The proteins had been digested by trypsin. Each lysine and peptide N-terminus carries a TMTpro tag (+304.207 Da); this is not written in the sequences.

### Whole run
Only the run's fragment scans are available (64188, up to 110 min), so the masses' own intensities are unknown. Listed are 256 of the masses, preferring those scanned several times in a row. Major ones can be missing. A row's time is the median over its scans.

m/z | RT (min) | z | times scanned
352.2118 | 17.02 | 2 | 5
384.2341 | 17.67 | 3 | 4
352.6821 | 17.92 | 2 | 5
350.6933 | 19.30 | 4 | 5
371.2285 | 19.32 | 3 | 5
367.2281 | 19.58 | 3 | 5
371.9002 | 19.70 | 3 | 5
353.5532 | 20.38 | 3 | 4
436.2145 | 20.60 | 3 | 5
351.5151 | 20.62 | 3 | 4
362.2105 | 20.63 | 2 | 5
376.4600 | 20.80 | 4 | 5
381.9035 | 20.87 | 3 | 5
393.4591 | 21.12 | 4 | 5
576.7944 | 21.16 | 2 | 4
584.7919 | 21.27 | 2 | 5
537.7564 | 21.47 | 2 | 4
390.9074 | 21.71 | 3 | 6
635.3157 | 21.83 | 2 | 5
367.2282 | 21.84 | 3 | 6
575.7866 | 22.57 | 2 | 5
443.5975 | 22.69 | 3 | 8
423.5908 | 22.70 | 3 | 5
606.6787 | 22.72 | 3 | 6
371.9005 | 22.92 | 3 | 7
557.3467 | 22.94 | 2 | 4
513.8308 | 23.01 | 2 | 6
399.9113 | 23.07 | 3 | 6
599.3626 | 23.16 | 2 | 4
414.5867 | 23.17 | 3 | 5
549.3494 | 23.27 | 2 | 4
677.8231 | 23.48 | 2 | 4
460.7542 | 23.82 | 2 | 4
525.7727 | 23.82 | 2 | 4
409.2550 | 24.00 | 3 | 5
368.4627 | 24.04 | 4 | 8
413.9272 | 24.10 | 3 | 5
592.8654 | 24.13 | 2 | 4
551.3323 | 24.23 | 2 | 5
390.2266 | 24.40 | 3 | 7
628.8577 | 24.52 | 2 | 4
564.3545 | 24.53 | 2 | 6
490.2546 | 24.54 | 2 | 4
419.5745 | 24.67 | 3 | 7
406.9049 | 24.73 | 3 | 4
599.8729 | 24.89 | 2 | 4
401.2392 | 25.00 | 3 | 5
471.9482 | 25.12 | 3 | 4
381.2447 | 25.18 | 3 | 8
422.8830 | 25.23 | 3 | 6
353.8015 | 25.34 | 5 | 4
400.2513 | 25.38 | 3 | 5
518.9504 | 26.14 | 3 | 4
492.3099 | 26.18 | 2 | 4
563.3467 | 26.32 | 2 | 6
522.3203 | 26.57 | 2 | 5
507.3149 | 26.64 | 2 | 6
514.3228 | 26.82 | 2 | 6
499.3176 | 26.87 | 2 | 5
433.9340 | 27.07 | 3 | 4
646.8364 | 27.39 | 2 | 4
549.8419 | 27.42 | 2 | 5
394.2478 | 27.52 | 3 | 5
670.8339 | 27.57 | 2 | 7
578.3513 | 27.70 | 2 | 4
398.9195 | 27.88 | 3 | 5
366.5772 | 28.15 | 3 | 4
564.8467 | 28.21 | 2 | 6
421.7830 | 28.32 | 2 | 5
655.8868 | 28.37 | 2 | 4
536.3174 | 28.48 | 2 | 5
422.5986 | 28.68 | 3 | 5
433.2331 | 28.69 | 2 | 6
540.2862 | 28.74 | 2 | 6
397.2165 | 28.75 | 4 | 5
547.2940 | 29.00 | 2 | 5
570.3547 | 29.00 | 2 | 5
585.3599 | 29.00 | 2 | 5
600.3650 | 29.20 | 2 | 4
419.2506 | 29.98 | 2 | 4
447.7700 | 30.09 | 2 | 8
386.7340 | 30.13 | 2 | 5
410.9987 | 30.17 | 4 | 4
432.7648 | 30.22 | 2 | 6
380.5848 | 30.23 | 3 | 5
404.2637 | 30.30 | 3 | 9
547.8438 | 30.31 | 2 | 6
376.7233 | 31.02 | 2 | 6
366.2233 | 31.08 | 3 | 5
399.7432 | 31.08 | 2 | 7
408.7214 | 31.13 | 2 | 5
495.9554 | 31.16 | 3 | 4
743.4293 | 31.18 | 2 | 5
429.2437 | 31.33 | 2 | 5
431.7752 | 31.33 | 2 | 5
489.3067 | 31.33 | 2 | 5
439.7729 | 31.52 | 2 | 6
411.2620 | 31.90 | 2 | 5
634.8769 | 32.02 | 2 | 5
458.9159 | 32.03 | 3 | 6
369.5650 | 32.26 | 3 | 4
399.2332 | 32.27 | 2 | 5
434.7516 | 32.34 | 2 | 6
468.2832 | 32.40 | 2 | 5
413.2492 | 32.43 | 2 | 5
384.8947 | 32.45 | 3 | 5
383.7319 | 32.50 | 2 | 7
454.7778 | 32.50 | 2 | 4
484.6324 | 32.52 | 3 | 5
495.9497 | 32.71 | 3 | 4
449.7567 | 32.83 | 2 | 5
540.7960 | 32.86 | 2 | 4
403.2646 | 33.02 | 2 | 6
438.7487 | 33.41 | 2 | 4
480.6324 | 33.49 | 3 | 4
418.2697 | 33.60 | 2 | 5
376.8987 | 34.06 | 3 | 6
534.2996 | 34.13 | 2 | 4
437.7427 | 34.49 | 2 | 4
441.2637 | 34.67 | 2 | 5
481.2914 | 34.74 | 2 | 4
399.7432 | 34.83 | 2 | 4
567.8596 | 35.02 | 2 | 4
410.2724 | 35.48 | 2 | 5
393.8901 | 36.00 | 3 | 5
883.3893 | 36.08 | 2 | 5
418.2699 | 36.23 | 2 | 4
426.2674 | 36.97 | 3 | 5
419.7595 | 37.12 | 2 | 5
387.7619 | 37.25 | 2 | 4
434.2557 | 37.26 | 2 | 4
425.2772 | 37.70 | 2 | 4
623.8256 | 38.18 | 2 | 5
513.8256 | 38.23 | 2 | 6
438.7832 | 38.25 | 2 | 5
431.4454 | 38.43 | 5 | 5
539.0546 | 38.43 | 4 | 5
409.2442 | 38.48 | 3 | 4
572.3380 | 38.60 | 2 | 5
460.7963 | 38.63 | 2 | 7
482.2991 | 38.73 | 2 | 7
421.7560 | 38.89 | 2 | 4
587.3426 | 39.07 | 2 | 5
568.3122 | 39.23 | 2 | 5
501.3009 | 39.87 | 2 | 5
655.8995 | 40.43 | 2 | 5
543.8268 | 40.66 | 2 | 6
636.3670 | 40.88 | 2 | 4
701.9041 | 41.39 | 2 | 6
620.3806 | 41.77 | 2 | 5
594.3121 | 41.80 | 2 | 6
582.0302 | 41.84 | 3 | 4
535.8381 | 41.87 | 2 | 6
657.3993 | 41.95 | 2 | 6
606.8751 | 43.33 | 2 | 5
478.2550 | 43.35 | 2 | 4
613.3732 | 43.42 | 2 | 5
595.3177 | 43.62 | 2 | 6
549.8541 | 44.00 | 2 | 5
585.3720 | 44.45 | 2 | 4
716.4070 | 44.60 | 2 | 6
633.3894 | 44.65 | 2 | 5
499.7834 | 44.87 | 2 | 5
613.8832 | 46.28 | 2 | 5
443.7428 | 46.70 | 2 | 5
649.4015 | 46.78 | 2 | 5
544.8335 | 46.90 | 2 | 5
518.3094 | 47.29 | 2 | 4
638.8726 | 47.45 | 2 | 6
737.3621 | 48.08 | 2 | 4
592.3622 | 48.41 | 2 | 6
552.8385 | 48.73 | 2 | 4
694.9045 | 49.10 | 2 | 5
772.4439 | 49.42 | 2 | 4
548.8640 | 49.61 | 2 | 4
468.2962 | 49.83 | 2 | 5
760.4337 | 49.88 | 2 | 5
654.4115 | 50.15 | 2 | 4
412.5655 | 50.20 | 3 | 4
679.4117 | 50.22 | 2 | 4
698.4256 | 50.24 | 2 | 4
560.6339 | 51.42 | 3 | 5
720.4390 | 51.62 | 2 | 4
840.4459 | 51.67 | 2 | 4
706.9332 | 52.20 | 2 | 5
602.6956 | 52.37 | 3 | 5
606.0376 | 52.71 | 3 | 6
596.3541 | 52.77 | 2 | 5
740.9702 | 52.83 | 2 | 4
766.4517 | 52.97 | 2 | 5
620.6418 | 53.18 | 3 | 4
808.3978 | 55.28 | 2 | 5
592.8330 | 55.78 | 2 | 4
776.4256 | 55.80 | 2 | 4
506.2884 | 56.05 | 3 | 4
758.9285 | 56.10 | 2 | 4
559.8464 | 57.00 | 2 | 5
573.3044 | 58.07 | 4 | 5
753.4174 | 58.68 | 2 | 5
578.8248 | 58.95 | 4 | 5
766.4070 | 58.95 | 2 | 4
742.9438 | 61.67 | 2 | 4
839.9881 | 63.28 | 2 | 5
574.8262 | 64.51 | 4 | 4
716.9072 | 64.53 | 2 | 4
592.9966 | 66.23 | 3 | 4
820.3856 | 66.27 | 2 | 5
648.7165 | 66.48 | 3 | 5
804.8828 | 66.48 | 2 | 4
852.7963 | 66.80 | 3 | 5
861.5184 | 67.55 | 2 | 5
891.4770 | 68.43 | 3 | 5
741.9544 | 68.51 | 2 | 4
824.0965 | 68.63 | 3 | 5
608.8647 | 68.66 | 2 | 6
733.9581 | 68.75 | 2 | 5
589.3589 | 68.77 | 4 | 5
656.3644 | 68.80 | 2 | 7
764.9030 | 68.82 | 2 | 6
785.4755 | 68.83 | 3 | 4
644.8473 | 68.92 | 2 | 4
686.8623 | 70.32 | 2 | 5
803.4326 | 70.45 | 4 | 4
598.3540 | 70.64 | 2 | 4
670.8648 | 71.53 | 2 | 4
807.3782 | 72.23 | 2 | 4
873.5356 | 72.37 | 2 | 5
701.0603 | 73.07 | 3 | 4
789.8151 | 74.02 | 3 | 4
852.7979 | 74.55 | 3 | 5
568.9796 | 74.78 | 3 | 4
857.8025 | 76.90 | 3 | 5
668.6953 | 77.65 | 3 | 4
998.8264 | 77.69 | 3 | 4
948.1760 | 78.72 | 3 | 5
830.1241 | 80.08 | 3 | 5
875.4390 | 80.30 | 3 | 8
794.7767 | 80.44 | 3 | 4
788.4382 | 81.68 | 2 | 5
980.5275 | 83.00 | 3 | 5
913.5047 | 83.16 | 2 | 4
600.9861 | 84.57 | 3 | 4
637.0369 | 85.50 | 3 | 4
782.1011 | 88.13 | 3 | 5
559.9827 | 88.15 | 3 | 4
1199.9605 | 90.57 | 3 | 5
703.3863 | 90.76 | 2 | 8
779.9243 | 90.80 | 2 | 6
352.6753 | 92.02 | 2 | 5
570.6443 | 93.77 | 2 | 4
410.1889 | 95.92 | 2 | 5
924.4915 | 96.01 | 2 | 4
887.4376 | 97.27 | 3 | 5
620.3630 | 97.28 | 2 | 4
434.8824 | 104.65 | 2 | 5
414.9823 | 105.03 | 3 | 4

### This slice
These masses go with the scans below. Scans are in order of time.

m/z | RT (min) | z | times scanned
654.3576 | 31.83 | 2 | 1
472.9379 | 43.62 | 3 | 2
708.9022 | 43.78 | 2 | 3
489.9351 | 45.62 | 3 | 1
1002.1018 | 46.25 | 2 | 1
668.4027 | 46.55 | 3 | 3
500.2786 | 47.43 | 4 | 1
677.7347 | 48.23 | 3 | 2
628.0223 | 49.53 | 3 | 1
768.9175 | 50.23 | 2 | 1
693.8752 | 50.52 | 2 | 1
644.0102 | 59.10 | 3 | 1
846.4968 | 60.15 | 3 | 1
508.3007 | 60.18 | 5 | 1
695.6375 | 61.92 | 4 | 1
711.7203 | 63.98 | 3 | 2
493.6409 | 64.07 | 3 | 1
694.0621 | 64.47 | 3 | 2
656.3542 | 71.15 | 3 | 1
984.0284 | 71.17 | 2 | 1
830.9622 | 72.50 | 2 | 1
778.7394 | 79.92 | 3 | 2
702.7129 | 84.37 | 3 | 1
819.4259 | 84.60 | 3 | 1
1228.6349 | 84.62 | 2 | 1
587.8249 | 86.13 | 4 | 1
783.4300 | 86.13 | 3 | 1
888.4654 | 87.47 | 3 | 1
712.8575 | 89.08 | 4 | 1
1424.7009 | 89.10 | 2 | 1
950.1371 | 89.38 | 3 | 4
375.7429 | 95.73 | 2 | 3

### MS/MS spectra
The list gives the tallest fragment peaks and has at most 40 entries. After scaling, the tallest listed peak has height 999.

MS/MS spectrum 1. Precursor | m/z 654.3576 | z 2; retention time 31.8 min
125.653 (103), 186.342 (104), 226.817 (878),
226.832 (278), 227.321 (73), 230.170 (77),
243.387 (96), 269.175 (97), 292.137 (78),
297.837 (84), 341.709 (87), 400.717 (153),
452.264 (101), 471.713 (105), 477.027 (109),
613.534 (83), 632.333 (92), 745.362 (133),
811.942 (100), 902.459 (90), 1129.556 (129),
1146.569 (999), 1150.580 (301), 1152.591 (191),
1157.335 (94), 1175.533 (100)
Ion assignments: no assignments
Proposed peptides: unidentified

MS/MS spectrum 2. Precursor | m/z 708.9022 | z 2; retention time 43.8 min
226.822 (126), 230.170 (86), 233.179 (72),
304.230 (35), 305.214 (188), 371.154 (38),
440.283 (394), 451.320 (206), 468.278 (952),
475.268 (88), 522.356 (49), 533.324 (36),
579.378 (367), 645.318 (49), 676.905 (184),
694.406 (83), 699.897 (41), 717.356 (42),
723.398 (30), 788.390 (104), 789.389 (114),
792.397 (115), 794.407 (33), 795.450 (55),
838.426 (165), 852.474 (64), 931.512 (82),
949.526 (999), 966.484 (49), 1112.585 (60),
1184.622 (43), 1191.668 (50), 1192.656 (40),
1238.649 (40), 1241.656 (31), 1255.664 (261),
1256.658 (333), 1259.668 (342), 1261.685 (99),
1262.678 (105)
Ion assignments: 451.320 -> y1 +K, 522.356 -> y2 +A, 579.378 -> y3 +G, 694.406 -> y4 +D, 795.450 -> y5 +T, 852.474 -> y6 +G, 949.526 -> y7 +P, 475.268 -> y7^2+, 468.278 -> b1 +Y, 723.398 -> b4 +PGT, 838.426 -> b5 +D, 966.484 -> b7 +GA, 931.512 -> y7-H2O, 440.283 -> a1, 699.897 -> precursor-H2O^2+, 371.154 -> int. PGTD, 305.214 -> intact tag
Proposed peptides:
#1 YPGTDGAK | 99%

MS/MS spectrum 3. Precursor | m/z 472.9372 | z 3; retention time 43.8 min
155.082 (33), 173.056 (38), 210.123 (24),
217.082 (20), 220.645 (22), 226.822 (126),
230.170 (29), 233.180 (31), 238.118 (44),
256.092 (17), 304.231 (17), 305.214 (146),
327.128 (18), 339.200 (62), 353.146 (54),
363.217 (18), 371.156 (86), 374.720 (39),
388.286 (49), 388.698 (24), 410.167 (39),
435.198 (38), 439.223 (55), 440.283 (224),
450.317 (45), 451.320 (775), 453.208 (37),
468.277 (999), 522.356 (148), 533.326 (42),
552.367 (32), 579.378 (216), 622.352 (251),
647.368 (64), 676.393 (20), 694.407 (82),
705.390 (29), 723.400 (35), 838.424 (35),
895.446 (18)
Same neutral mass as scan 2, at another charge and at about the same time. Recurring here: that scan's b1, b4, b5, y1, y2, y3 and y4.
Ion assignments: 451.320 -> y1 +K, 522.356 -> y2 +A, 579.378 -> y3 +G, 694.407 -> y4 +D, 468.277 -> b1 +Y, 622.352 -> b3 +PG, 723.400 -> b4 +T, 838.424 -> b5 +D, 895.446 -> b6 +G, 676.393 -> y4-H2O, 705.390 -> b4-H2O, 440.283 -> a1, 155.082 -> int. PG, 173.056 -> int. DG, 217.082 -> int. TD, 371.156 -> int. PGTD, 305.214 -> intact tag
Proposed peptides:
#1 YPGTDGAK | 99%

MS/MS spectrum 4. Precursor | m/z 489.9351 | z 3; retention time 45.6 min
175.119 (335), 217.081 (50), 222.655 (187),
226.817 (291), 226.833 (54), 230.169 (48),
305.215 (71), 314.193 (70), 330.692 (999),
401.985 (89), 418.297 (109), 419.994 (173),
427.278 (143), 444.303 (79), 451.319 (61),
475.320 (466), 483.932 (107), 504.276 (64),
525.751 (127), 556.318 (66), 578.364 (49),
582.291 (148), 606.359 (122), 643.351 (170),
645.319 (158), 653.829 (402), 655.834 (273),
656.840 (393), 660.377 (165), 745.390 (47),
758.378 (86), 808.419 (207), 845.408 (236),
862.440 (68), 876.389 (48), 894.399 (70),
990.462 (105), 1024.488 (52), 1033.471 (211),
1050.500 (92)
Ion assignments: 175.119 -> y1 +R, 444.303 -> y3 +IR, 222.655 -> y3^2+, 660.377 -> y5 +SE, 330.692 -> y5^2+, 862.440 -> y7 +SD, 1050.500 -> y9 +GM, 525.751 -> y9^2+, 418.297 -> b1 +L, 475.320 -> b2 +G, 606.359 -> b3 +M, 808.419 -> b5 +SD, 1024.488 -> b7 +SE, 314.193 -> y2-NH3, 427.278 -> y3-NH3, 556.318 -> y4-NH3, 643.351 -> y5-NH3, 758.378 -> y6-NH3, 845.408 -> y7-NH3, 1033.471 -> y9-NH3, 578.364 -> a3, 483.932 -> precursor-H2O^3+, 217.081 -> int. SE, 305.215 -> intact tag
Proposed peptides:
#1 LGMSDSEIRR | 99%

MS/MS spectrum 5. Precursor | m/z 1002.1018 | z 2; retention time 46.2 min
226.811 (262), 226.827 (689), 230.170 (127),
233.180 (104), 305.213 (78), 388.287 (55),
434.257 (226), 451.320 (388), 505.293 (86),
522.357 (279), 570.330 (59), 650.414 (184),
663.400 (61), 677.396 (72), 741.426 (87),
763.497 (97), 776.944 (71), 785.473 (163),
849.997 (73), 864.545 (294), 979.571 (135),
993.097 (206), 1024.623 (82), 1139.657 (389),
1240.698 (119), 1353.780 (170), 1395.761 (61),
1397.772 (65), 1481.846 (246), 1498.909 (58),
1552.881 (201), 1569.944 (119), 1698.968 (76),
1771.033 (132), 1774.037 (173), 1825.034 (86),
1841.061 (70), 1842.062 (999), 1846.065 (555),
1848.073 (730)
Ion assignments: 451.320 -> y1 +K, 522.357 -> y2 +A, 650.414 -> y3 +Q, 763.497 -> y4 +L, 864.545 -> y5 +T, 979.571 -> y6 +D, 1498.909 -> y8 +SK, 1569.944 -> y9 +A, 785.473 -> y9^2+, 434.257 -> b1 +E, 505.293 -> b2 +A, 1024.623 -> b4 +SK, 1139.657 -> b5 +D, 570.330 -> b5^2+, 1240.698 -> b6 +T, 1353.780 -> b7 +L, 677.396 -> b7^2+, 1481.846 -> b8 +Q, 741.426 -> b8^2+, 1552.881 -> b9 +A, 776.944 -> b9^2+, 993.097 -> precursor-H2O^2+, 305.213 -> intact tag
Proposed peptides:
#1 EASKDTLQAK | 99%

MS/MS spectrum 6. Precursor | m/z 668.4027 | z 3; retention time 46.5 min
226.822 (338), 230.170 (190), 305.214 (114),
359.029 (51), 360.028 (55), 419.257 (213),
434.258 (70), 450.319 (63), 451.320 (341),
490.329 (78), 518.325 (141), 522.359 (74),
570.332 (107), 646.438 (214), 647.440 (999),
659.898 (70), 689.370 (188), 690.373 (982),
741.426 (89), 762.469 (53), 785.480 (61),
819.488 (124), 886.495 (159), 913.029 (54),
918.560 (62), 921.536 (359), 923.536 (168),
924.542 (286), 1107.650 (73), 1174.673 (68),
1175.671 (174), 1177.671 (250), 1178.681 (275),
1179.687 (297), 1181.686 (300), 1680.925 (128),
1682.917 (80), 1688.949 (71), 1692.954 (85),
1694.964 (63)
The same neutral mass as scan 5, in a different charge state and at about the same time. Recurring here: that scan's b1, b5^2+, b8^2+, y1, y2 and y9^2+.
Ion assignments: 451.320 -> y1 +K, 522.359 -> y2 +A, 785.480 -> y9^2+, 434.258 -> b1 +E, 570.332 -> b5^2+, 741.426 -> b8^2+ +TLQ, 305.214 -> intact tag
Proposed peptides:
#1 EASKDTLQAK | 90%

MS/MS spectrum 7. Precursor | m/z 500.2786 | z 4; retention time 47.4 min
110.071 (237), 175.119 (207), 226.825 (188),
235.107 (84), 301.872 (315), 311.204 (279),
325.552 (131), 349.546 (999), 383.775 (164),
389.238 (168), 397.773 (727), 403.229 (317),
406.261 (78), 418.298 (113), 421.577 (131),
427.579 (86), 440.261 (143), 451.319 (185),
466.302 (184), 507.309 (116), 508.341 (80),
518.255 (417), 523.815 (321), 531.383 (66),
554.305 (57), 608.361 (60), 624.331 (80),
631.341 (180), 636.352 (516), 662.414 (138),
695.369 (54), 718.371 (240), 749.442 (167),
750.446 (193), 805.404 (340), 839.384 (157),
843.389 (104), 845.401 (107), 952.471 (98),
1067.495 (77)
Ion assignments: 175.119 -> y1 +R, 403.229 -> y3 +VE, 518.255 -> y4 +D, 631.341 -> y5 +I, 718.371 -> y6 +S, 805.404 -> y7 +S, 952.471 -> y8 +F, 1067.495 -> y9 +D, 397.773 -> b2^2+ +GK, 466.302 -> b3^2+ +H, 311.204 -> b3^3+, 523.815 -> b4^2+ +D, 349.546 -> b4^3+, 427.579 -> b6^3+ +FS, 235.107 -> int. FS, 110.071 -> immonium H
Proposed peptides:
#1 GKHDFSSIDVER | 99%

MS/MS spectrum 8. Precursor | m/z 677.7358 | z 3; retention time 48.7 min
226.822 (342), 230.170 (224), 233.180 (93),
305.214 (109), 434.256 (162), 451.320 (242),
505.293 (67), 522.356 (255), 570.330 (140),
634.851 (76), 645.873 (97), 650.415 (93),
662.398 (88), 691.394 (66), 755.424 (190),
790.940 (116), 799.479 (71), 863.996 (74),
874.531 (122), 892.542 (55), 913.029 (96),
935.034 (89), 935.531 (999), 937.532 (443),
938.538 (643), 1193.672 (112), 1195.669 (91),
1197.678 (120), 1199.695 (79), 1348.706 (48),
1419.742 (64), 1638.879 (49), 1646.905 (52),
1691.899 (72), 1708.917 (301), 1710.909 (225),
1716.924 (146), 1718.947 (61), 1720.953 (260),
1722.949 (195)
Relative to scan 5, the neutral mass is about 28.00 Da heavier. Recurring here: that scan's b1, b2, b5^2+, y1, y2 and y3. Shifted by that mass, divided by the ion's charge: that scan's b7^2+ to 691.394, b8^2+ to 755.424, b9^2+ to 790.940, y5 to 892.542, y9^2+ to 799.479.
Ion assignments: 451.320 -> y1 +K, 522.356 -> y2 +A, 650.415 -> y3 +Q, 892.542 -> y5 +T(fo)L, 799.479 -> y9^2+, 434.256 -> b1 +E, 505.293 -> b2 +A, 570.330 -> b5^2+ +SKD, 634.851 -> b6^2+ +T(fo), 691.394 -> b7^2+ +L, 755.424 -> b8^2+ +Q, 790.940 -> b9^2+ +A, 874.531 -> y5-H2O, 305.214 -> intact tag
Proposed peptides:
#1 EASKDT(fo)LQAK | 90%

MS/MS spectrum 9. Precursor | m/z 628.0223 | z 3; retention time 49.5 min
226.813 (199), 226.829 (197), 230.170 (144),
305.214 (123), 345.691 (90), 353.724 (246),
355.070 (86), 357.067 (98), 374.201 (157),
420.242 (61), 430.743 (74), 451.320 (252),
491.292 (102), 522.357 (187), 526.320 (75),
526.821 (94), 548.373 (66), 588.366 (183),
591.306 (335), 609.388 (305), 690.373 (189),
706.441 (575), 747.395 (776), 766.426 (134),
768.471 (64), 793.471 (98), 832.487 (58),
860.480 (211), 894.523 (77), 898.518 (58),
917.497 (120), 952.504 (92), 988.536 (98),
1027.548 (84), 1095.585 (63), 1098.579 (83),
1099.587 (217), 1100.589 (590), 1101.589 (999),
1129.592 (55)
Ion assignments: 451.320 -> y1 +K, 522.357 -> y2 +A, 609.388 -> y3 +S, 706.441 -> y4 +P, 353.724 -> y4^2+, 793.471 -> y5 +S, 894.523 -> y6 +T, 420.242 -> b1 +D, 591.306 -> b3 +GN, 690.373 -> b4 +V, 747.395 -> b5 +G, 860.480 -> b6 +I, 917.497 -> b7 +G, 988.536 -> b8 +A, 832.487 -> a6, 305.214 -> intact tag
Proposed peptides:
#1 DGNVGIGATSPSAK | 99%

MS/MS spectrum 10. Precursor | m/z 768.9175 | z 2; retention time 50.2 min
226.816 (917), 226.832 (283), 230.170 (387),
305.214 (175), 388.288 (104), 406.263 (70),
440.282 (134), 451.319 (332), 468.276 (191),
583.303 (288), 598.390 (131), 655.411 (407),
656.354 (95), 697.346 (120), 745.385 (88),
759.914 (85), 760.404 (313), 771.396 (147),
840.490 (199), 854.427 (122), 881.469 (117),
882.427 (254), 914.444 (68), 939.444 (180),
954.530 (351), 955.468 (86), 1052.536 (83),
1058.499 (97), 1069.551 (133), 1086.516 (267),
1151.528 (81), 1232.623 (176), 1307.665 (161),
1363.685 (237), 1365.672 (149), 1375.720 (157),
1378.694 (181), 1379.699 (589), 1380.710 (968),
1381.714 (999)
Ion assignments: 451.319 -> y1 +K, 598.390 -> y2 +F, 655.411 -> y3 +G, 840.490 -> y5 +GQ, 954.530 -> y6 +N, 1069.551 -> y7 +D, 468.276 -> b1 +Y, 583.303 -> b2 +D, 697.346 -> b3 +N, 882.427 -> b5 +GQ, 939.444 -> b6 +G, 1086.516 -> b7 +F, 1052.536 -> y7-NH3, 440.282 -> a1, 854.427 -> a5, 759.914 -> precursor-H2O^2+, 760.404 -> precursor-NH3^2+, 305.214 -> intact tag
Proposed peptides:
#1 YDNGQGFK | 99%

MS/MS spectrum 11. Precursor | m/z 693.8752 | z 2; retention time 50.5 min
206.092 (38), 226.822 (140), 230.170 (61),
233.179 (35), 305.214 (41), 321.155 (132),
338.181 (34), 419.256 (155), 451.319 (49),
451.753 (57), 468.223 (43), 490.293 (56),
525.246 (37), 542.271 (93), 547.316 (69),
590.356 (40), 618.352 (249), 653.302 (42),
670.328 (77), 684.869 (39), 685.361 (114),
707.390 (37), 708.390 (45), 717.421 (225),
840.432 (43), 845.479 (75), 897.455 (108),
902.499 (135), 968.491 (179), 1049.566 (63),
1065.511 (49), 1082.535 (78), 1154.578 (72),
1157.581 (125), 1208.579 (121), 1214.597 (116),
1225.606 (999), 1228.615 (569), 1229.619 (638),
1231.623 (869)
Ion assignments: 338.181 -> y2 +YR, 542.271 -> y4 +GF, 670.328 -> y5 +Q, 840.432 -> y7 +AV, 897.455 -> y8 +G, 968.491 -> y9 +A, 419.256 -> b1 +N, 490.293 -> b2 +A, 547.316 -> b3 +G, 618.352 -> b4 +A, 717.421 -> b5 +V, 845.479 -> b6 +Q, 902.499 -> b7 +G, 1049.566 -> b8 +F, 321.155 -> y2-NH3, 468.223 -> y3-NH3, 525.246 -> y4-NH3, 653.302 -> y5-NH3, 590.356 -> a4, 684.869 -> precursor-H2O^2+, 685.361 -> precursor-NH3^2+, 305.214 -> intact tag
Proposed peptides:
#1 NAGAVQGFYR | 99%

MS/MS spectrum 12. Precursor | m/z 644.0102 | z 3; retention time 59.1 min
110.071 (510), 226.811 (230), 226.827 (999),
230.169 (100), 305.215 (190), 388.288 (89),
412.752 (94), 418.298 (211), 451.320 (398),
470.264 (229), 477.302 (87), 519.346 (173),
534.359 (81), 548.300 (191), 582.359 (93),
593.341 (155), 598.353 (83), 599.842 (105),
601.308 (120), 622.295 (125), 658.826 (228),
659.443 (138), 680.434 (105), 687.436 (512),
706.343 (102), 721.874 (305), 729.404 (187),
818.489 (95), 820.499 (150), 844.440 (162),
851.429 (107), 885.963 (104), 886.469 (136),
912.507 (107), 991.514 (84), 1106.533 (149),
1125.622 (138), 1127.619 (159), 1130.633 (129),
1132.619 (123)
Ion assignments: 451.320 -> y1 +K, 729.404 -> y3 +DY, 844.440 -> y4 +N(deam), 991.514 -> y5 +F, 1106.533 -> y6 +D, 622.295 -> y7^2+ +H, 706.343 -> y9^2+ +PA, 418.298 -> b1 +I, 519.346 -> b2 +T, 687.436 -> b4 +PA, 412.752 -> b5^2+ +H, 470.264 -> b6^2+ +D, 601.308 -> b8^2+ +FN(deam), 658.826 -> b9^2+ +D, 659.443 -> a4, 110.071 -> immonium H, 305.215 -> intact tag
Proposed peptides:
#1 ITPAHDFN(deam)DYK | 99%

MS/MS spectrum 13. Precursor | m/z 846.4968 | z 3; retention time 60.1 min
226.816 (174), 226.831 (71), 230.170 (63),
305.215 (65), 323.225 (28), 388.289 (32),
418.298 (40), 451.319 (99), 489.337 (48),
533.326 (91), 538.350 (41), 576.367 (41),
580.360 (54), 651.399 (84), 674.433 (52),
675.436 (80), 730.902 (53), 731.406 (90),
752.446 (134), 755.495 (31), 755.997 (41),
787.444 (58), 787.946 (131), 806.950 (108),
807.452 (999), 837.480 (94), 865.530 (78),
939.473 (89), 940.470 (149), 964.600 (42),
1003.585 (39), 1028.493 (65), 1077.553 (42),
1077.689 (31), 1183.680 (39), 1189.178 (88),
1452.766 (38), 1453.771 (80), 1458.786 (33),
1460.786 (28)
Ion assignments: 451.319 -> y1 +K, 580.360 -> y2 +E, 651.399 -> y3 +A, 752.446 -> y4 +T, 865.530 -> y5 +I, 964.600 -> y6 +V, 1077.689 -> y7 +I, 755.495 -> y8^2+ +K, 418.298 -> b1 +I, 533.326 -> b2 +D, 1028.493 -> b7, 1460.786 -> b8 +K, 730.902 -> b8^2+, 787.444 -> b9^2+ +I, 305.215 -> intact tag, 731.406 -> b8^2+ isotope, 755.997 -> y8^2+ isotope
Proposed peptides:
#1 IDGGHEDKIVITAEK | 99%

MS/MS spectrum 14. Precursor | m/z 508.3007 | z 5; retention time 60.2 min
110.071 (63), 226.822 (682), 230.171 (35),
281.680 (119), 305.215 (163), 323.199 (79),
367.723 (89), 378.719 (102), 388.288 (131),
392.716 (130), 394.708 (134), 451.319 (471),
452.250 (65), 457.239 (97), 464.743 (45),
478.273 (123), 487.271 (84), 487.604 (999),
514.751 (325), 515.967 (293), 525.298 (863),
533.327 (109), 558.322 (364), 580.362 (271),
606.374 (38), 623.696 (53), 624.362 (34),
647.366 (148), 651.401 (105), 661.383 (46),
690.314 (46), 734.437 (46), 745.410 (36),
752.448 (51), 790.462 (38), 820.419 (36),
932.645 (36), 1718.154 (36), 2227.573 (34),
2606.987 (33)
Same neutral mass as scan 13, at another charge and at about the same time. Recurring here: that scan's b2, y1, y2, y3 and y4.
Ion assignments: 451.319 -> y1 +K, 580.362 -> y2 +E, 651.401 -> y3 +A, 752.448 -> y4 +T, 533.327 -> b2 +ID, 647.366 -> b4 +GG, 392.716 -> b5^2+ +H, 457.239 -> b6^2+ +E, 514.751 -> b7^2+ +D, 487.604 -> b8^3+ +K, 525.298 -> b9^3+ +I, 558.322 -> b10^3+ +V, 281.680 -> y2-H2O^2+, 734.437 -> y4-H2O, 367.723 -> y4-H2O^2+, 790.462 -> int. EDKI, 110.071 -> immonium H, 305.215 -> intact tag
Proposed peptides:
#1 IDGGHEDKIVITAEK | 99%

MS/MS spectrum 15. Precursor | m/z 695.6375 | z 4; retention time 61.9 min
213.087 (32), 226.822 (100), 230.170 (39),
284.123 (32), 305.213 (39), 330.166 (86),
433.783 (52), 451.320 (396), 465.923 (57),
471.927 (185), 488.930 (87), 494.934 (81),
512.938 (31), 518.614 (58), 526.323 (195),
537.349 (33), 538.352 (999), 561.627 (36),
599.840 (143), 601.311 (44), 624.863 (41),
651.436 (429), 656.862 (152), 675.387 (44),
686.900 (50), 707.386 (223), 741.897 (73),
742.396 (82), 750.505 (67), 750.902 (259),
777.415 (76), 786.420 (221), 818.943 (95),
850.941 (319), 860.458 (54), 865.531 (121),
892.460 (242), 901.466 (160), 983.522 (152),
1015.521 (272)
Ion assignments: 451.320 -> y1 +K, 538.352 -> y2 +S, 651.436 -> y3 +L, 750.505 -> y4 +V, 865.531 -> y5 +D, 433.783 -> b2^2+ +EK, 526.323 -> b4^2+ +GQ, 599.840 -> b5^2+ +M(ox), 656.862 -> b6^2+ +N, 707.386 -> b7^2+ +T, 750.902 -> b8^2+ +S, 786.420 -> b9^2+ +A, 850.941 -> b10^2+ +E, 901.466 -> b11^2+ +T, 1015.521 -> b13^2+ +ID, 741.897 -> b8-H2O^2+, 742.396 -> b8-NH3^2+, 777.415 -> b9-H2O^2+, 892.460 -> b11-H2O^2+, 330.166 -> int. TID, 305.213 -> intact tag
Proposed peptides:
#1 EKGQM(ox)NTSAETIDVLSK | 99%

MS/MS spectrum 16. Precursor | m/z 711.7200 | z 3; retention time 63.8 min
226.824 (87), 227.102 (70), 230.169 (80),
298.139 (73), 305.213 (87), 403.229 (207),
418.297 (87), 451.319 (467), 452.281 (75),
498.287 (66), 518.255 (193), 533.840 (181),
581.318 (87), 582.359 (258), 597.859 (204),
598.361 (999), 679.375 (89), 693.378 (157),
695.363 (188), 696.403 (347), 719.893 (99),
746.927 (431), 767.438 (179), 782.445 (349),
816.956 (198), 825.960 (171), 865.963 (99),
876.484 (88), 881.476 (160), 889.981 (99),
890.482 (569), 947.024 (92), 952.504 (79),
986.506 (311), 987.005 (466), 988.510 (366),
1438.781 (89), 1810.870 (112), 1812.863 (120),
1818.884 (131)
Ion assignments: 403.229 -> y3 +VER, 518.255 -> y4 +D, 1438.781 -> y9, 719.893 -> y9^2+, 452.281 -> b1 +F, 581.318 -> b2 +E, 695.363 -> b3 +N, 865.963 -> b9^2+, 305.213 -> intact tag
Proposed peptides:
#1 FENPYLKDDVER | 90%

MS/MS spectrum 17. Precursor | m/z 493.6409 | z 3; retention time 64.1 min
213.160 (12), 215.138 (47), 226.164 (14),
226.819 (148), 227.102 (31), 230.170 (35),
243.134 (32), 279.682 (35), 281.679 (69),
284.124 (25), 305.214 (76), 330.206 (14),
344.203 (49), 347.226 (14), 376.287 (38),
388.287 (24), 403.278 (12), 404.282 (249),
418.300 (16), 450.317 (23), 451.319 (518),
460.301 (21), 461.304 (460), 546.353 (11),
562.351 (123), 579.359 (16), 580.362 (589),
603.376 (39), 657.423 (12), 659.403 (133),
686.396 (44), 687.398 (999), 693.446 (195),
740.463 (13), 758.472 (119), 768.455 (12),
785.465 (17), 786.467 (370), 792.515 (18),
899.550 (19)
Ion assignments: 451.319 -> y1 +K, 226.164 -> y1^2+, 580.362 -> y2 +E, 693.446 -> y3 +L, 347.226 -> y3^2+, 792.515 -> y4 +V, 404.282 -> b1 +V, 461.304 -> b2 +G, 687.398 -> b4 +PE, 786.467 -> b5 +V, 899.550 -> b6 +L, 562.351 -> y2-H2O, 281.679 -> y2-H2O^2+, 768.455 -> b5-H2O, 376.287 -> a1, 659.403 -> a4, 758.472 -> a5, 213.160 -> int. VL, 215.138 -> int. LE-CO, 227.102 -> int. PE, 243.134 -> int. LE, 284.124 -> int. GPE, 305.214 -> intact tag
Proposed peptides:
#1 VGPEVLEK | 99%

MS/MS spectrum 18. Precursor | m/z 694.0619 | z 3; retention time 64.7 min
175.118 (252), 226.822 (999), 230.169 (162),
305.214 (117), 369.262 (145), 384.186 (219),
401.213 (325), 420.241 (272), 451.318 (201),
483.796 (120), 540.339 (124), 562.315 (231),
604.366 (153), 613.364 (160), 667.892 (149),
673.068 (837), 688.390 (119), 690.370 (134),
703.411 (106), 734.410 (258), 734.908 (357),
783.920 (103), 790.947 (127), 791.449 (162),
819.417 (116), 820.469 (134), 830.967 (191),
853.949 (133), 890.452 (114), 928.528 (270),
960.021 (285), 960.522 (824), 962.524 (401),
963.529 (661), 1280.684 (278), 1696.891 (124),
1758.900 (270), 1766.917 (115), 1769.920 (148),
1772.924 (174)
Ion assignments: 175.118 -> y1 +R, 401.213 -> y3 +PE, 613.364 -> y5 +LV, 830.967 -> y11^2+, 420.241 -> b1 +D, 483.796 -> b3^2+ +NK, 540.339 -> b4^2+ +L, 604.366 -> b5^2+ +Q, 734.410 -> b7^2+ +ME, 790.947 -> b8^2+ +L, 384.186 -> y3-NH3, 688.390 -> precursor-NH3^3+, 305.214 -> intact tag, 734.908 -> b7^2+ isotope, 791.449 -> b8^2+ isotope
Proposed peptides:
#1 DNKLQMELVPER | 99%

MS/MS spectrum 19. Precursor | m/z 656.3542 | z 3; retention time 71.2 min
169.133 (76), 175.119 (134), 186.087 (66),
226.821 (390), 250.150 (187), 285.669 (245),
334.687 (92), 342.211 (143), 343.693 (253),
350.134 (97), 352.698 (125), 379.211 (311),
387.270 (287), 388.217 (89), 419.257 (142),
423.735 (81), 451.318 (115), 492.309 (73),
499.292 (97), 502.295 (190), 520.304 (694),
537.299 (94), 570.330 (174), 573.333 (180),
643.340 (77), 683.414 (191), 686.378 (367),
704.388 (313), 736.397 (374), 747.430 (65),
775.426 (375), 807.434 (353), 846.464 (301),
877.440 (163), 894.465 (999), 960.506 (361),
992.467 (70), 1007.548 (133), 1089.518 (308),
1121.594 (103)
Ion assignments: 175.119 -> y1 +R, 387.270 -> y3 +IV, 502.295 -> y4 +D, 573.333 -> y5 +A, 736.397 -> y6 +Y, 807.434 -> y7 +A, 894.465 -> y8 +S, 1007.548 -> y9 +I, 1121.594 -> y10 +N, 419.257 -> b1 +N, 520.304 -> b2 +T, 704.388 -> b4 +PS, 775.426 -> b5 +A, 846.464 -> b6 +A, 960.506 -> b7 +N, 877.440 -> y8-NH3, 686.378 -> b4-H2O, 492.309 -> a2, 747.430 -> a5, 186.087 -> int. AN, 350.134 -> int. YAD
Proposed peptides:
#1 NTPSAANISAYADIVR | 99%

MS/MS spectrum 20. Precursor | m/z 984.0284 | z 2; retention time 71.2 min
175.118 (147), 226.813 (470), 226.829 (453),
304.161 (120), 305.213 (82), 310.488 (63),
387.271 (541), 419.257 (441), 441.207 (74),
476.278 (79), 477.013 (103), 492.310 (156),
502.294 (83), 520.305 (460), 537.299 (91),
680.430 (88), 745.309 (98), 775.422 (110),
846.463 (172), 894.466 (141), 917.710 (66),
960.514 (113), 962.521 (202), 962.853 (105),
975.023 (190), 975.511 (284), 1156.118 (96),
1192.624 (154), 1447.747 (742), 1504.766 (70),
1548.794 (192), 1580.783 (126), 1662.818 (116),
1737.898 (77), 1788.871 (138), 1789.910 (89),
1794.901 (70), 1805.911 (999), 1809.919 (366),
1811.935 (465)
The same neutral mass as scan 19, at another charge and at about the same time. Recurring here: scan 19's b2, b5, b6, b7, y1, y3, y4 and y8.
Ion assignments: 175.118 -> y1 +R, 387.271 -> y3 +IV, 502.294 -> y4 +D, 894.466 -> y8, 1192.624 -> y11 +ANI, 1447.747 -> y14 +PSA, 1548.794 -> y15 +T, 419.257 -> b1 +N, 520.305 -> b2 +T, 775.422 -> b5 +PSA, 846.463 -> b6 +A, 960.514 -> b7 +N, 1580.783 -> b13, 492.310 -> a2, 975.023 -> precursor-H2O^2+, 975.511 -> precursor-NH3^2+, 441.207 -> int. PSAAN, 305.213 -> intact tag
Proposed peptides:
#1 NTPSAANISAYADIVR | 99%

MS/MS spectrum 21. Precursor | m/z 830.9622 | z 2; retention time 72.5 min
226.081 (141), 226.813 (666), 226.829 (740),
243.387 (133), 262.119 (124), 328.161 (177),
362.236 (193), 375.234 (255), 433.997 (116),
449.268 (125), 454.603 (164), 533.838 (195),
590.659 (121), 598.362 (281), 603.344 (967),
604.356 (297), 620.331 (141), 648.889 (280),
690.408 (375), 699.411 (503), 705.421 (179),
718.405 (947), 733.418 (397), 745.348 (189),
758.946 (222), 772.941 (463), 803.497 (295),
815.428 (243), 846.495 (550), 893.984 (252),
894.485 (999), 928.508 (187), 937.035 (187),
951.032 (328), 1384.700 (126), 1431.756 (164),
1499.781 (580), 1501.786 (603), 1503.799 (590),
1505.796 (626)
Ion assignments: 375.234 -> y3 +SLR, 603.344 -> y5 +VE, 815.428 -> y7 +PD, 928.508 -> y8 +L, 362.236 -> b1 +G, 449.268 -> b2 +S, 620.331 -> b4 +NG, 733.418 -> b5 +I, 846.495 -> b6 +L, 705.421 -> a5
Proposed peptides:
#1 GSNGILPDVESLR | 99%

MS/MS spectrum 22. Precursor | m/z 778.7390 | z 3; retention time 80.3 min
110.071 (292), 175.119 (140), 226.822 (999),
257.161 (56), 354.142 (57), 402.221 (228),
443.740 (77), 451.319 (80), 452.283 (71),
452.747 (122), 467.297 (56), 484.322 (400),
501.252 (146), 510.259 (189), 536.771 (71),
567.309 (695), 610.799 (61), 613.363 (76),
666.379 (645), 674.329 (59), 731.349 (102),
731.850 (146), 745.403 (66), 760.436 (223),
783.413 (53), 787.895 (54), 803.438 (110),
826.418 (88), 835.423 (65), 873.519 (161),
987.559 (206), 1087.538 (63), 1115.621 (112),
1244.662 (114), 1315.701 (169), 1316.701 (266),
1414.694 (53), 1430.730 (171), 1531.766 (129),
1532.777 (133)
Ion assignments: 175.119 -> y1 +R, 484.322 -> y4 +PIV, 613.363 -> y5 +E, 760.436 -> y6 +F, 873.519 -> y7 +L, 987.559 -> y8 +N, 1115.621 -> y9 +Q, 1244.662 -> y10 +E, 1315.701 -> y11 +A, 1430.730 -> y12 +N(deam), 1531.766 -> y13 +T, 452.283 -> b1 +F, 567.309 -> b2 +D, 666.379 -> b3 +V, 803.438 -> b4 +H, 402.221 -> b4^2+, 452.747 -> b5^2+ +T, 510.259 -> b6^2+ +N(deam), 674.329 -> b9^2+ +AEQ, 731.349 -> b10^2+ +N, 787.895 -> b11^2+ +L, 257.161 -> y2-NH3, 467.297 -> y4-NH3, 443.740 -> b5-H2O^2+, 501.252 -> b6-H2O^2+, 536.771 -> b7-H2O^2+, 354.142 -> int. HTN(deam), 110.071 -> immonium H, 731.850 -> b10^2+ isotope, 1316.701 -> y11 isotope, 1532.777 -> y13 isotope
Proposed peptides:
#1 FDVHTN(deam)AEQNLFEPIVR | 99%

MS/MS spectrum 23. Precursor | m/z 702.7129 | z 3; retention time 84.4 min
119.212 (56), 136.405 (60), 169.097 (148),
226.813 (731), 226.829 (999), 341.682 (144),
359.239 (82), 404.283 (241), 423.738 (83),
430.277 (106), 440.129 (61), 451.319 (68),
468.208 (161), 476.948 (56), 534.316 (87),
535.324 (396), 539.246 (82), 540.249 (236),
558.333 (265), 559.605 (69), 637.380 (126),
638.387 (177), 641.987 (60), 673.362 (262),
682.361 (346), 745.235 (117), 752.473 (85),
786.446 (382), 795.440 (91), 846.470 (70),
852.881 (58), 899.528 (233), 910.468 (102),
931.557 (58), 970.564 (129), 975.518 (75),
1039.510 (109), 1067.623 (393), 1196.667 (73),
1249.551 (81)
Ion assignments: 359.239 -> y3 +IAR, 430.277 -> y4 +A, 558.333 -> y5 +Q, 673.362 -> y6 +D, 786.446 -> y7 +L, 899.528 -> y8 +I, 970.564 -> y9 +A, 1067.623 -> y10 +P, 534.316 -> y10^2+, 1196.667 -> y11 +E, 404.283 -> b1 +V, 535.324 -> b2 +M, 682.361 -> b3 +M(ox), 795.440 -> b4 +I, 910.468 -> b5 +D, 1039.510 -> b6 +E, 846.470 -> b5-CH4SO, 975.518 -> b6-CH4SO, 169.097 -> int. PA
Proposed peptides:
#1 VMM(ox)IDEPAILDQAIAR | 98%

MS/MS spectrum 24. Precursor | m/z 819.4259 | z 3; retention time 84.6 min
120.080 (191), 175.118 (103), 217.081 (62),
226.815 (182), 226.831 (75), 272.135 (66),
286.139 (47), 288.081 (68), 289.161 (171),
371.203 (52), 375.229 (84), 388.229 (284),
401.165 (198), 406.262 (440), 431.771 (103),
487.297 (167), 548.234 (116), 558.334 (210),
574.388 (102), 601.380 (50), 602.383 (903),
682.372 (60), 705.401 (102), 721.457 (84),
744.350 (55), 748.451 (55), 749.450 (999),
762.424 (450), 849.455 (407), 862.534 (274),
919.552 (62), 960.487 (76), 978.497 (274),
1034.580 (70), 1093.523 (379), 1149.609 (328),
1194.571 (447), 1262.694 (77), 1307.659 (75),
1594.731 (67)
Ion assignments: 175.118 -> y1 +R, 289.161 -> y2 +N, 388.229 -> y3 +V, 487.297 -> y4 +V, 558.334 -> y5 +A, 705.401 -> y6 +F, 762.424 -> y7 +G, 849.455 -> y8 +S, 978.497 -> y9 +E, 1093.523 -> y10 +D, 1194.571 -> y11 +T, 1307.659 -> y12 +L, 1594.731 -> y15 +GDD, 406.262 -> b1 +T, 602.383 -> b3 +PV, 749.450 -> b4 +F, 862.534 -> b5 +L, 919.552 -> b6 +G, 1034.580 -> b7 +D, 1149.609 -> b8 +D, 1262.694 -> b9 +L, 272.135 -> y2-NH3, 371.203 -> y3-NH3, 960.487 -> y9-H2O, 574.388 -> a3, 721.457 -> a4, 217.081 -> int. TD, 286.139 -> int. LGD, 288.081 -> int. GDD, 401.165 -> int. LGDD, 120.080 -> immonium F
Proposed peptides:
#1 TPVFLGDDLTDESGFAVVNR | 99%

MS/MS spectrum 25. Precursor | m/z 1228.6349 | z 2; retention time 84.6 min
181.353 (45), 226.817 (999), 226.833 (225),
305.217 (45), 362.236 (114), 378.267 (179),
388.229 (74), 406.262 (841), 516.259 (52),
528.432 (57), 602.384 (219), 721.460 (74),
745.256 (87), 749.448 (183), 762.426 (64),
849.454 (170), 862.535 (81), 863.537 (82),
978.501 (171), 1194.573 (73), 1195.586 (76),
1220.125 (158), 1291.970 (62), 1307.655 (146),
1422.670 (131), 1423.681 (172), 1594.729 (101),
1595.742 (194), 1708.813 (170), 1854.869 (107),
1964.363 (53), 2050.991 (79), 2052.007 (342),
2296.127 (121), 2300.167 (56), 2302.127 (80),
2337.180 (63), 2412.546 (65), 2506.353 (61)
Same neutral mass as scan 24, at another charge and at about the same time. Recurring here: scan 24's b5, y3, y7, y8, y9, y11, y12 and y15.
Ion assignments: 388.229 -> y3 +VNR, 762.426 -> y7, 849.454 -> y8 +S, 978.501 -> y9 +E, 1194.573 -> y11 +TD, 1307.655 -> y12 +L, 1422.670 -> y13 +D, 1594.729 -> y15 +GD, 1854.869 -> y17 +FL, 2050.991 -> y19 +PV, 406.262 -> b1 +T, 602.384 -> b3 +PV, 749.448 -> b4 +F, 862.535 -> b5 +L, 378.267 -> a1, 1220.125 -> precursor-NH3^2+, 863.537 -> b5 isotope, 1195.586 -> y11 isotope, 1423.681 -> y13 isotope, 1595.742 -> y15 isotope
Proposed peptides:
#1 TPVFLGDDLTDESGFAVVNR | 99%

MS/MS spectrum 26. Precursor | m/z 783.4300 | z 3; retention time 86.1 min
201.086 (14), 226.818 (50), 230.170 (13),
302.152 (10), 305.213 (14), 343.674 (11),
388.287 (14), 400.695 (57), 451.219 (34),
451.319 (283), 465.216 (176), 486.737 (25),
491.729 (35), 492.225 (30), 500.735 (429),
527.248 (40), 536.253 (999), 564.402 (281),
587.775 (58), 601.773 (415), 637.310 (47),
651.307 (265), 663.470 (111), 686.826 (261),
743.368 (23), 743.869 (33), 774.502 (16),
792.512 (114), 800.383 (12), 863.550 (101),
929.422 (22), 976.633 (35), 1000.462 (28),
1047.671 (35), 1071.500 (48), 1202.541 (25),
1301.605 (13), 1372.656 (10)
Ion assignments: 451.319 -> y1 +K, 564.402 -> y2 +L, 663.470 -> y3 +V, 792.512 -> y4 +E, 863.550 -> y5 +A, 976.633 -> y6 +L, 1047.671 -> y7 +A, 343.674 -> b3^2+ +DHE, 800.383 -> b4 +N, 400.695 -> b4^2+, 929.422 -> b5 +E, 465.216 -> b5^2+, 1000.462 -> b6 +A, 500.735 -> b6^2+, 1071.500 -> b7 +A, 536.253 -> b7^2+, 1202.541 -> b8 +M, 601.773 -> b8^2+, 1301.605 -> b9 +V, 651.307 -> b9^2+, 1372.656 -> b10 +A, 686.826 -> b10^2+, 743.368 -> b11^2+ +L, 774.502 -> y4-H2O, 491.729 -> b6-H2O^2+, 492.225 -> b6-NH3^2+, 527.248 -> b7-H2O^2+, 201.086 -> int. EA, 302.152 -> int. AMV, 305.213 -> intact tag, 743.869 -> b11^2+ isotope
Proposed peptides:
#1 DHENEAAMVALAEVLK | 99%

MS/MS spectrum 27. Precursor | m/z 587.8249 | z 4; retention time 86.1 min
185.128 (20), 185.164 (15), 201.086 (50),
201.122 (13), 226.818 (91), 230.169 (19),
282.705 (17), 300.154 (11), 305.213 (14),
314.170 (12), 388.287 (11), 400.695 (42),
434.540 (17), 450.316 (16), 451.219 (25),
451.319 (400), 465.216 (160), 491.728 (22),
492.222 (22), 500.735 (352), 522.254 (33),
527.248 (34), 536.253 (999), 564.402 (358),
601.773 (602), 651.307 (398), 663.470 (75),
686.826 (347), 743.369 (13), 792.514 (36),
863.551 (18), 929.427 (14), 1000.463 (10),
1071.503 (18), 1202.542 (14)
Same neutral mass as scan 26, at another charge and at about the same time. Shared peaks include scan 26's b9^2+, b10^2+, b11^2+, y1, y2, y3, y4 and y5.
Ion assignments: 451.319 -> y1 +K, 564.402 -> y2 +L, 282.705 -> y2^2+, 663.470 -> y3 +V, 792.514 -> y4 +E, 863.551 -> y5 +A, 400.695 -> b4^2+, 929.427 -> b5 +E, 465.216 -> b5^2+, 1000.463 -> b6 +A, 500.735 -> b6^2+, 1071.503 -> b7 +A, 536.253 -> b7^2+, 1202.542 -> b8 +M, 601.773 -> b8^2+, 651.307 -> b9^2+ +V, 686.826 -> b10^2+ +A, 743.369 -> b11^2+ +L, 491.728 -> b6-H2O^2+, 492.222 -> b6-NH3^2+, 527.248 -> b7-H2O^2+, 185.128 -> int. AL, 201.086 -> int. EA, 300.154 -> int. AEV, 314.170 -> int. LAE, 305.213 -> intact tag
Proposed peptides:
#1 DHENEAAMVALAEVLK | 99%

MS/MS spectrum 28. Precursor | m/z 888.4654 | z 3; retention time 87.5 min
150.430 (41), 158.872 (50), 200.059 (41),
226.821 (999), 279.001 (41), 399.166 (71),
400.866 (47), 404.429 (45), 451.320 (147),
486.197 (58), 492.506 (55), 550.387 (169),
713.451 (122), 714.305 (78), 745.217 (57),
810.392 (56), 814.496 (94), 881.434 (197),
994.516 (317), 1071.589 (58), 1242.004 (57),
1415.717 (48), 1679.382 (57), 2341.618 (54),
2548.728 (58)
Ion assignments: 451.320 -> y1 +K, 550.387 -> y2 +V, 713.451 -> y3 +Y, 814.496 -> y4 +T, 1071.589 -> y7 +DAA, 810.392 -> b4, 881.434 -> b5 +A, 994.516 -> b6 +L, 399.166 -> int. PWD, 486.197 -> int. PWDS, 714.305 -> int. PWDSID
Proposed peptides:
#1 FEDNALPWDSIDAATYVK | 90%

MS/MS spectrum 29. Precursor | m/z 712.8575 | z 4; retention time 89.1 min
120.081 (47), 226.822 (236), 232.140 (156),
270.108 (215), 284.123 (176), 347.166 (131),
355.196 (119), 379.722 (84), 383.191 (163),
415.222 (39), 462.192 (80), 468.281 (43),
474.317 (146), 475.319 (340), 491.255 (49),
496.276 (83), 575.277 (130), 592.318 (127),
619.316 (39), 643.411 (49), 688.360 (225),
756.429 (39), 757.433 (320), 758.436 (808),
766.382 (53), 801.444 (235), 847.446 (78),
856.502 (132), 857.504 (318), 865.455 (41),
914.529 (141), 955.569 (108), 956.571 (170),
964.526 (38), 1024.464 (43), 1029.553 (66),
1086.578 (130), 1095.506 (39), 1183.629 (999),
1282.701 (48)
Ion assignments: 491.255 -> y4, 619.316 -> y5 +Q, 766.382 -> y6 +F, 1024.464 -> y8 +EE, 1095.506 -> y9 +A, 865.455 -> b6, 964.526 -> b7 +V, 847.446 -> b6-H2O, 120.081 -> immonium F
Proposed peptides:
#1 IDGSSTVFPITEAMAEEFQTSQR | 90%
Further peaks fit a co-eluting peptide: GLPADVVPGDILLLDDGR, charge 3, m/z 713.74; its peaks: 232.140 -> y2, 347.166 -> y3, 462.192 -> y4, 475.319 -> b2, 575.277 -> y5, 643.411 -> b4, 688.360 -> y6, 758.436 -> b5, 801.444 -> y7, 857.504 -> b6, 914.529 -> y8, 956.571 -> b7, 1029.553 -> y9, 1086.578 -> y10, 1183.629 -> y11, 1282.701 -> y12

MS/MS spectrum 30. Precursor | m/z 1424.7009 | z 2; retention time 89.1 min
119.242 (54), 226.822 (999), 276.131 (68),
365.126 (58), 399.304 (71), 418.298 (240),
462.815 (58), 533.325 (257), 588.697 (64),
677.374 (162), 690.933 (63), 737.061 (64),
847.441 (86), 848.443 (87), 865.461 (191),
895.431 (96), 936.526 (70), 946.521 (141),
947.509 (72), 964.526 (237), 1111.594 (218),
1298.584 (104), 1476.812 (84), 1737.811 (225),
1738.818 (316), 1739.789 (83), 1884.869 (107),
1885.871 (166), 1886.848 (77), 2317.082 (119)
Ion assignments: 895.431 -> y7, 1737.811 -> y15, 1884.869 -> y16 +F, 418.298 -> b1 +I, 533.325 -> b2 +D, 677.374 -> b4 +GS, 865.461 -> b6 +ST, 964.526 -> b7 +V, 1111.594 -> b8 +F, 847.441 -> b6-H2O, 946.521 -> b7-H2O, 936.526 -> a7, 848.443 -> b6-H2O isotope, 1738.818 -> y15 isotope, 1885.871 -> y16 isotope
Proposed peptides:
#1 IDGSSTVFPITEAMAEEFQTSQR | 90%

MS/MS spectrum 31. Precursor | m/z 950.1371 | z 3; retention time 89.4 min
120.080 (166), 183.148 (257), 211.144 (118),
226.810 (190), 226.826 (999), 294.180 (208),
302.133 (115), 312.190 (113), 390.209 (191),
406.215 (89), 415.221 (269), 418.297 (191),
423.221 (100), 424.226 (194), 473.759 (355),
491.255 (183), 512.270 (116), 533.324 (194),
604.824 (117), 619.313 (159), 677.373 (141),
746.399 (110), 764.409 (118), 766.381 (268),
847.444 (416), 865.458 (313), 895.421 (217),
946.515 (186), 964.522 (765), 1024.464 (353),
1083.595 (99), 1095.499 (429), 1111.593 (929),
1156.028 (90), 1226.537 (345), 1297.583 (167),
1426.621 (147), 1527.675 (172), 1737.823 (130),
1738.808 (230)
Same neutral mass as scan 30, at another charge and at about the same time. Shared peaks include that scan's b1, b2, b4, b6, b7, b8 and y7.
Ion assignments: 390.209 -> y3 +SQR, 491.255 -> y4 +T, 619.313 -> y5 +Q, 766.381 -> y6 +F, 895.421 -> y7 +E, 1024.464 -> y8 +E, 1095.499 -> y9 +A, 1226.537 -> y10 +M, 1297.583 -> y11 +A, 1426.621 -> y12 +E, 1527.675 -> y13 +T, 418.297 -> b1 +I, 533.324 -> b2 +D, 677.373 -> b4 +GS, 764.409 -> b5 +S, 865.458 -> b6 +T, 964.522 -> b7 +V, 1111.593 -> b8 +F, 746.399 -> b5-H2O, 847.444 -> b6-H2O, 946.515 -> b7-H2O, 1083.595 -> a8, 183.148 -> int. PI-CO, 211.144 -> int. PI, 294.180 -> int. PIT-H2O, 302.133 -> int. TEA, 312.190 -> int. PIT, 512.270 -> int. PITEA, 120.080 -> immonium F
Proposed peptides:
#1 IDGSSTVFPITEAMAEEFQTSQR | 99%

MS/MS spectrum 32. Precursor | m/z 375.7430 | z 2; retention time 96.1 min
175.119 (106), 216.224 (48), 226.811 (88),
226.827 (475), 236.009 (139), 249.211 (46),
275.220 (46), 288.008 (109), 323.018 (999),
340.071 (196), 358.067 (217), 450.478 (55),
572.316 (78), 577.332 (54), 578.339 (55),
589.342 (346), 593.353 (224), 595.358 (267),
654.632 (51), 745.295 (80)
Ion assignments: no assignments
Proposed peptides: unknown

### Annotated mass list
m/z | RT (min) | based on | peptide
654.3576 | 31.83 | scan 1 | unassigned
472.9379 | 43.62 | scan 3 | YPGTDGAK
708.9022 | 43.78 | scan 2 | YPGTDGAK
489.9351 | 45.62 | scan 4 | LGMSDSEIRR
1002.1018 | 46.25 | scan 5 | EASKDTLQAK
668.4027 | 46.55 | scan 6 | EASKDTLQAK
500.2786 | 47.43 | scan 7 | GKHDFSSIDVER
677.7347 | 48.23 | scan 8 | EASKDT(fo)LQAK
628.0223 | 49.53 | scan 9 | DGNVGIGATSPSAK
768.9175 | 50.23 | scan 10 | YDNGQGFK
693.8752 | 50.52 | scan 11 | NAGAVQGFYR
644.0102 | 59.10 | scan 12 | ITPAHDFN(deam)DYK
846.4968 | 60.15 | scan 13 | IDGGHEDKIVITAEK
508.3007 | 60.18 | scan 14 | IDGGHEDKIVITAEK
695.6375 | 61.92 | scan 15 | EKGQM(ox)NTSAETIDVLSK
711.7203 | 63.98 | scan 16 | FENPYLKDDVER
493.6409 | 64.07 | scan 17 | VGPEVLEK
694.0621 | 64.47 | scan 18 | DNKLQMELVPER
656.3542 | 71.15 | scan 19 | NTPSAANISAYADIVR
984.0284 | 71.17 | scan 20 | NTPSAANISAYADIVR
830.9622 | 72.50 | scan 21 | GSNGILPDVESLR
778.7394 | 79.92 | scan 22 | FDVHTN(deam)AEQNLFEPIVR
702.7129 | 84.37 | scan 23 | VMM(ox)IDEPAILDQAIAR
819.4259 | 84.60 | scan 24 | TPVFLGDDLTDESGFAVVNR
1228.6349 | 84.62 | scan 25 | TPVFLGDDLTDESGFAVVNR
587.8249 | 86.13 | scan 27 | DHENEAAMVALAEVLK
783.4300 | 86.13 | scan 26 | DHENEAAMVALAEVLK
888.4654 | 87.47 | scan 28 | FEDNALPWDSIDAATYVK
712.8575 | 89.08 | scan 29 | IDGSSTVFPITEAMAEEFQTSQR
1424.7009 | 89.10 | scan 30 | IDGSSTVFPITEAMAEEFQTSQR
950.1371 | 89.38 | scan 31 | IDGSSTVFPITEAMAEEFQTSQR
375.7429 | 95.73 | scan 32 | unassigned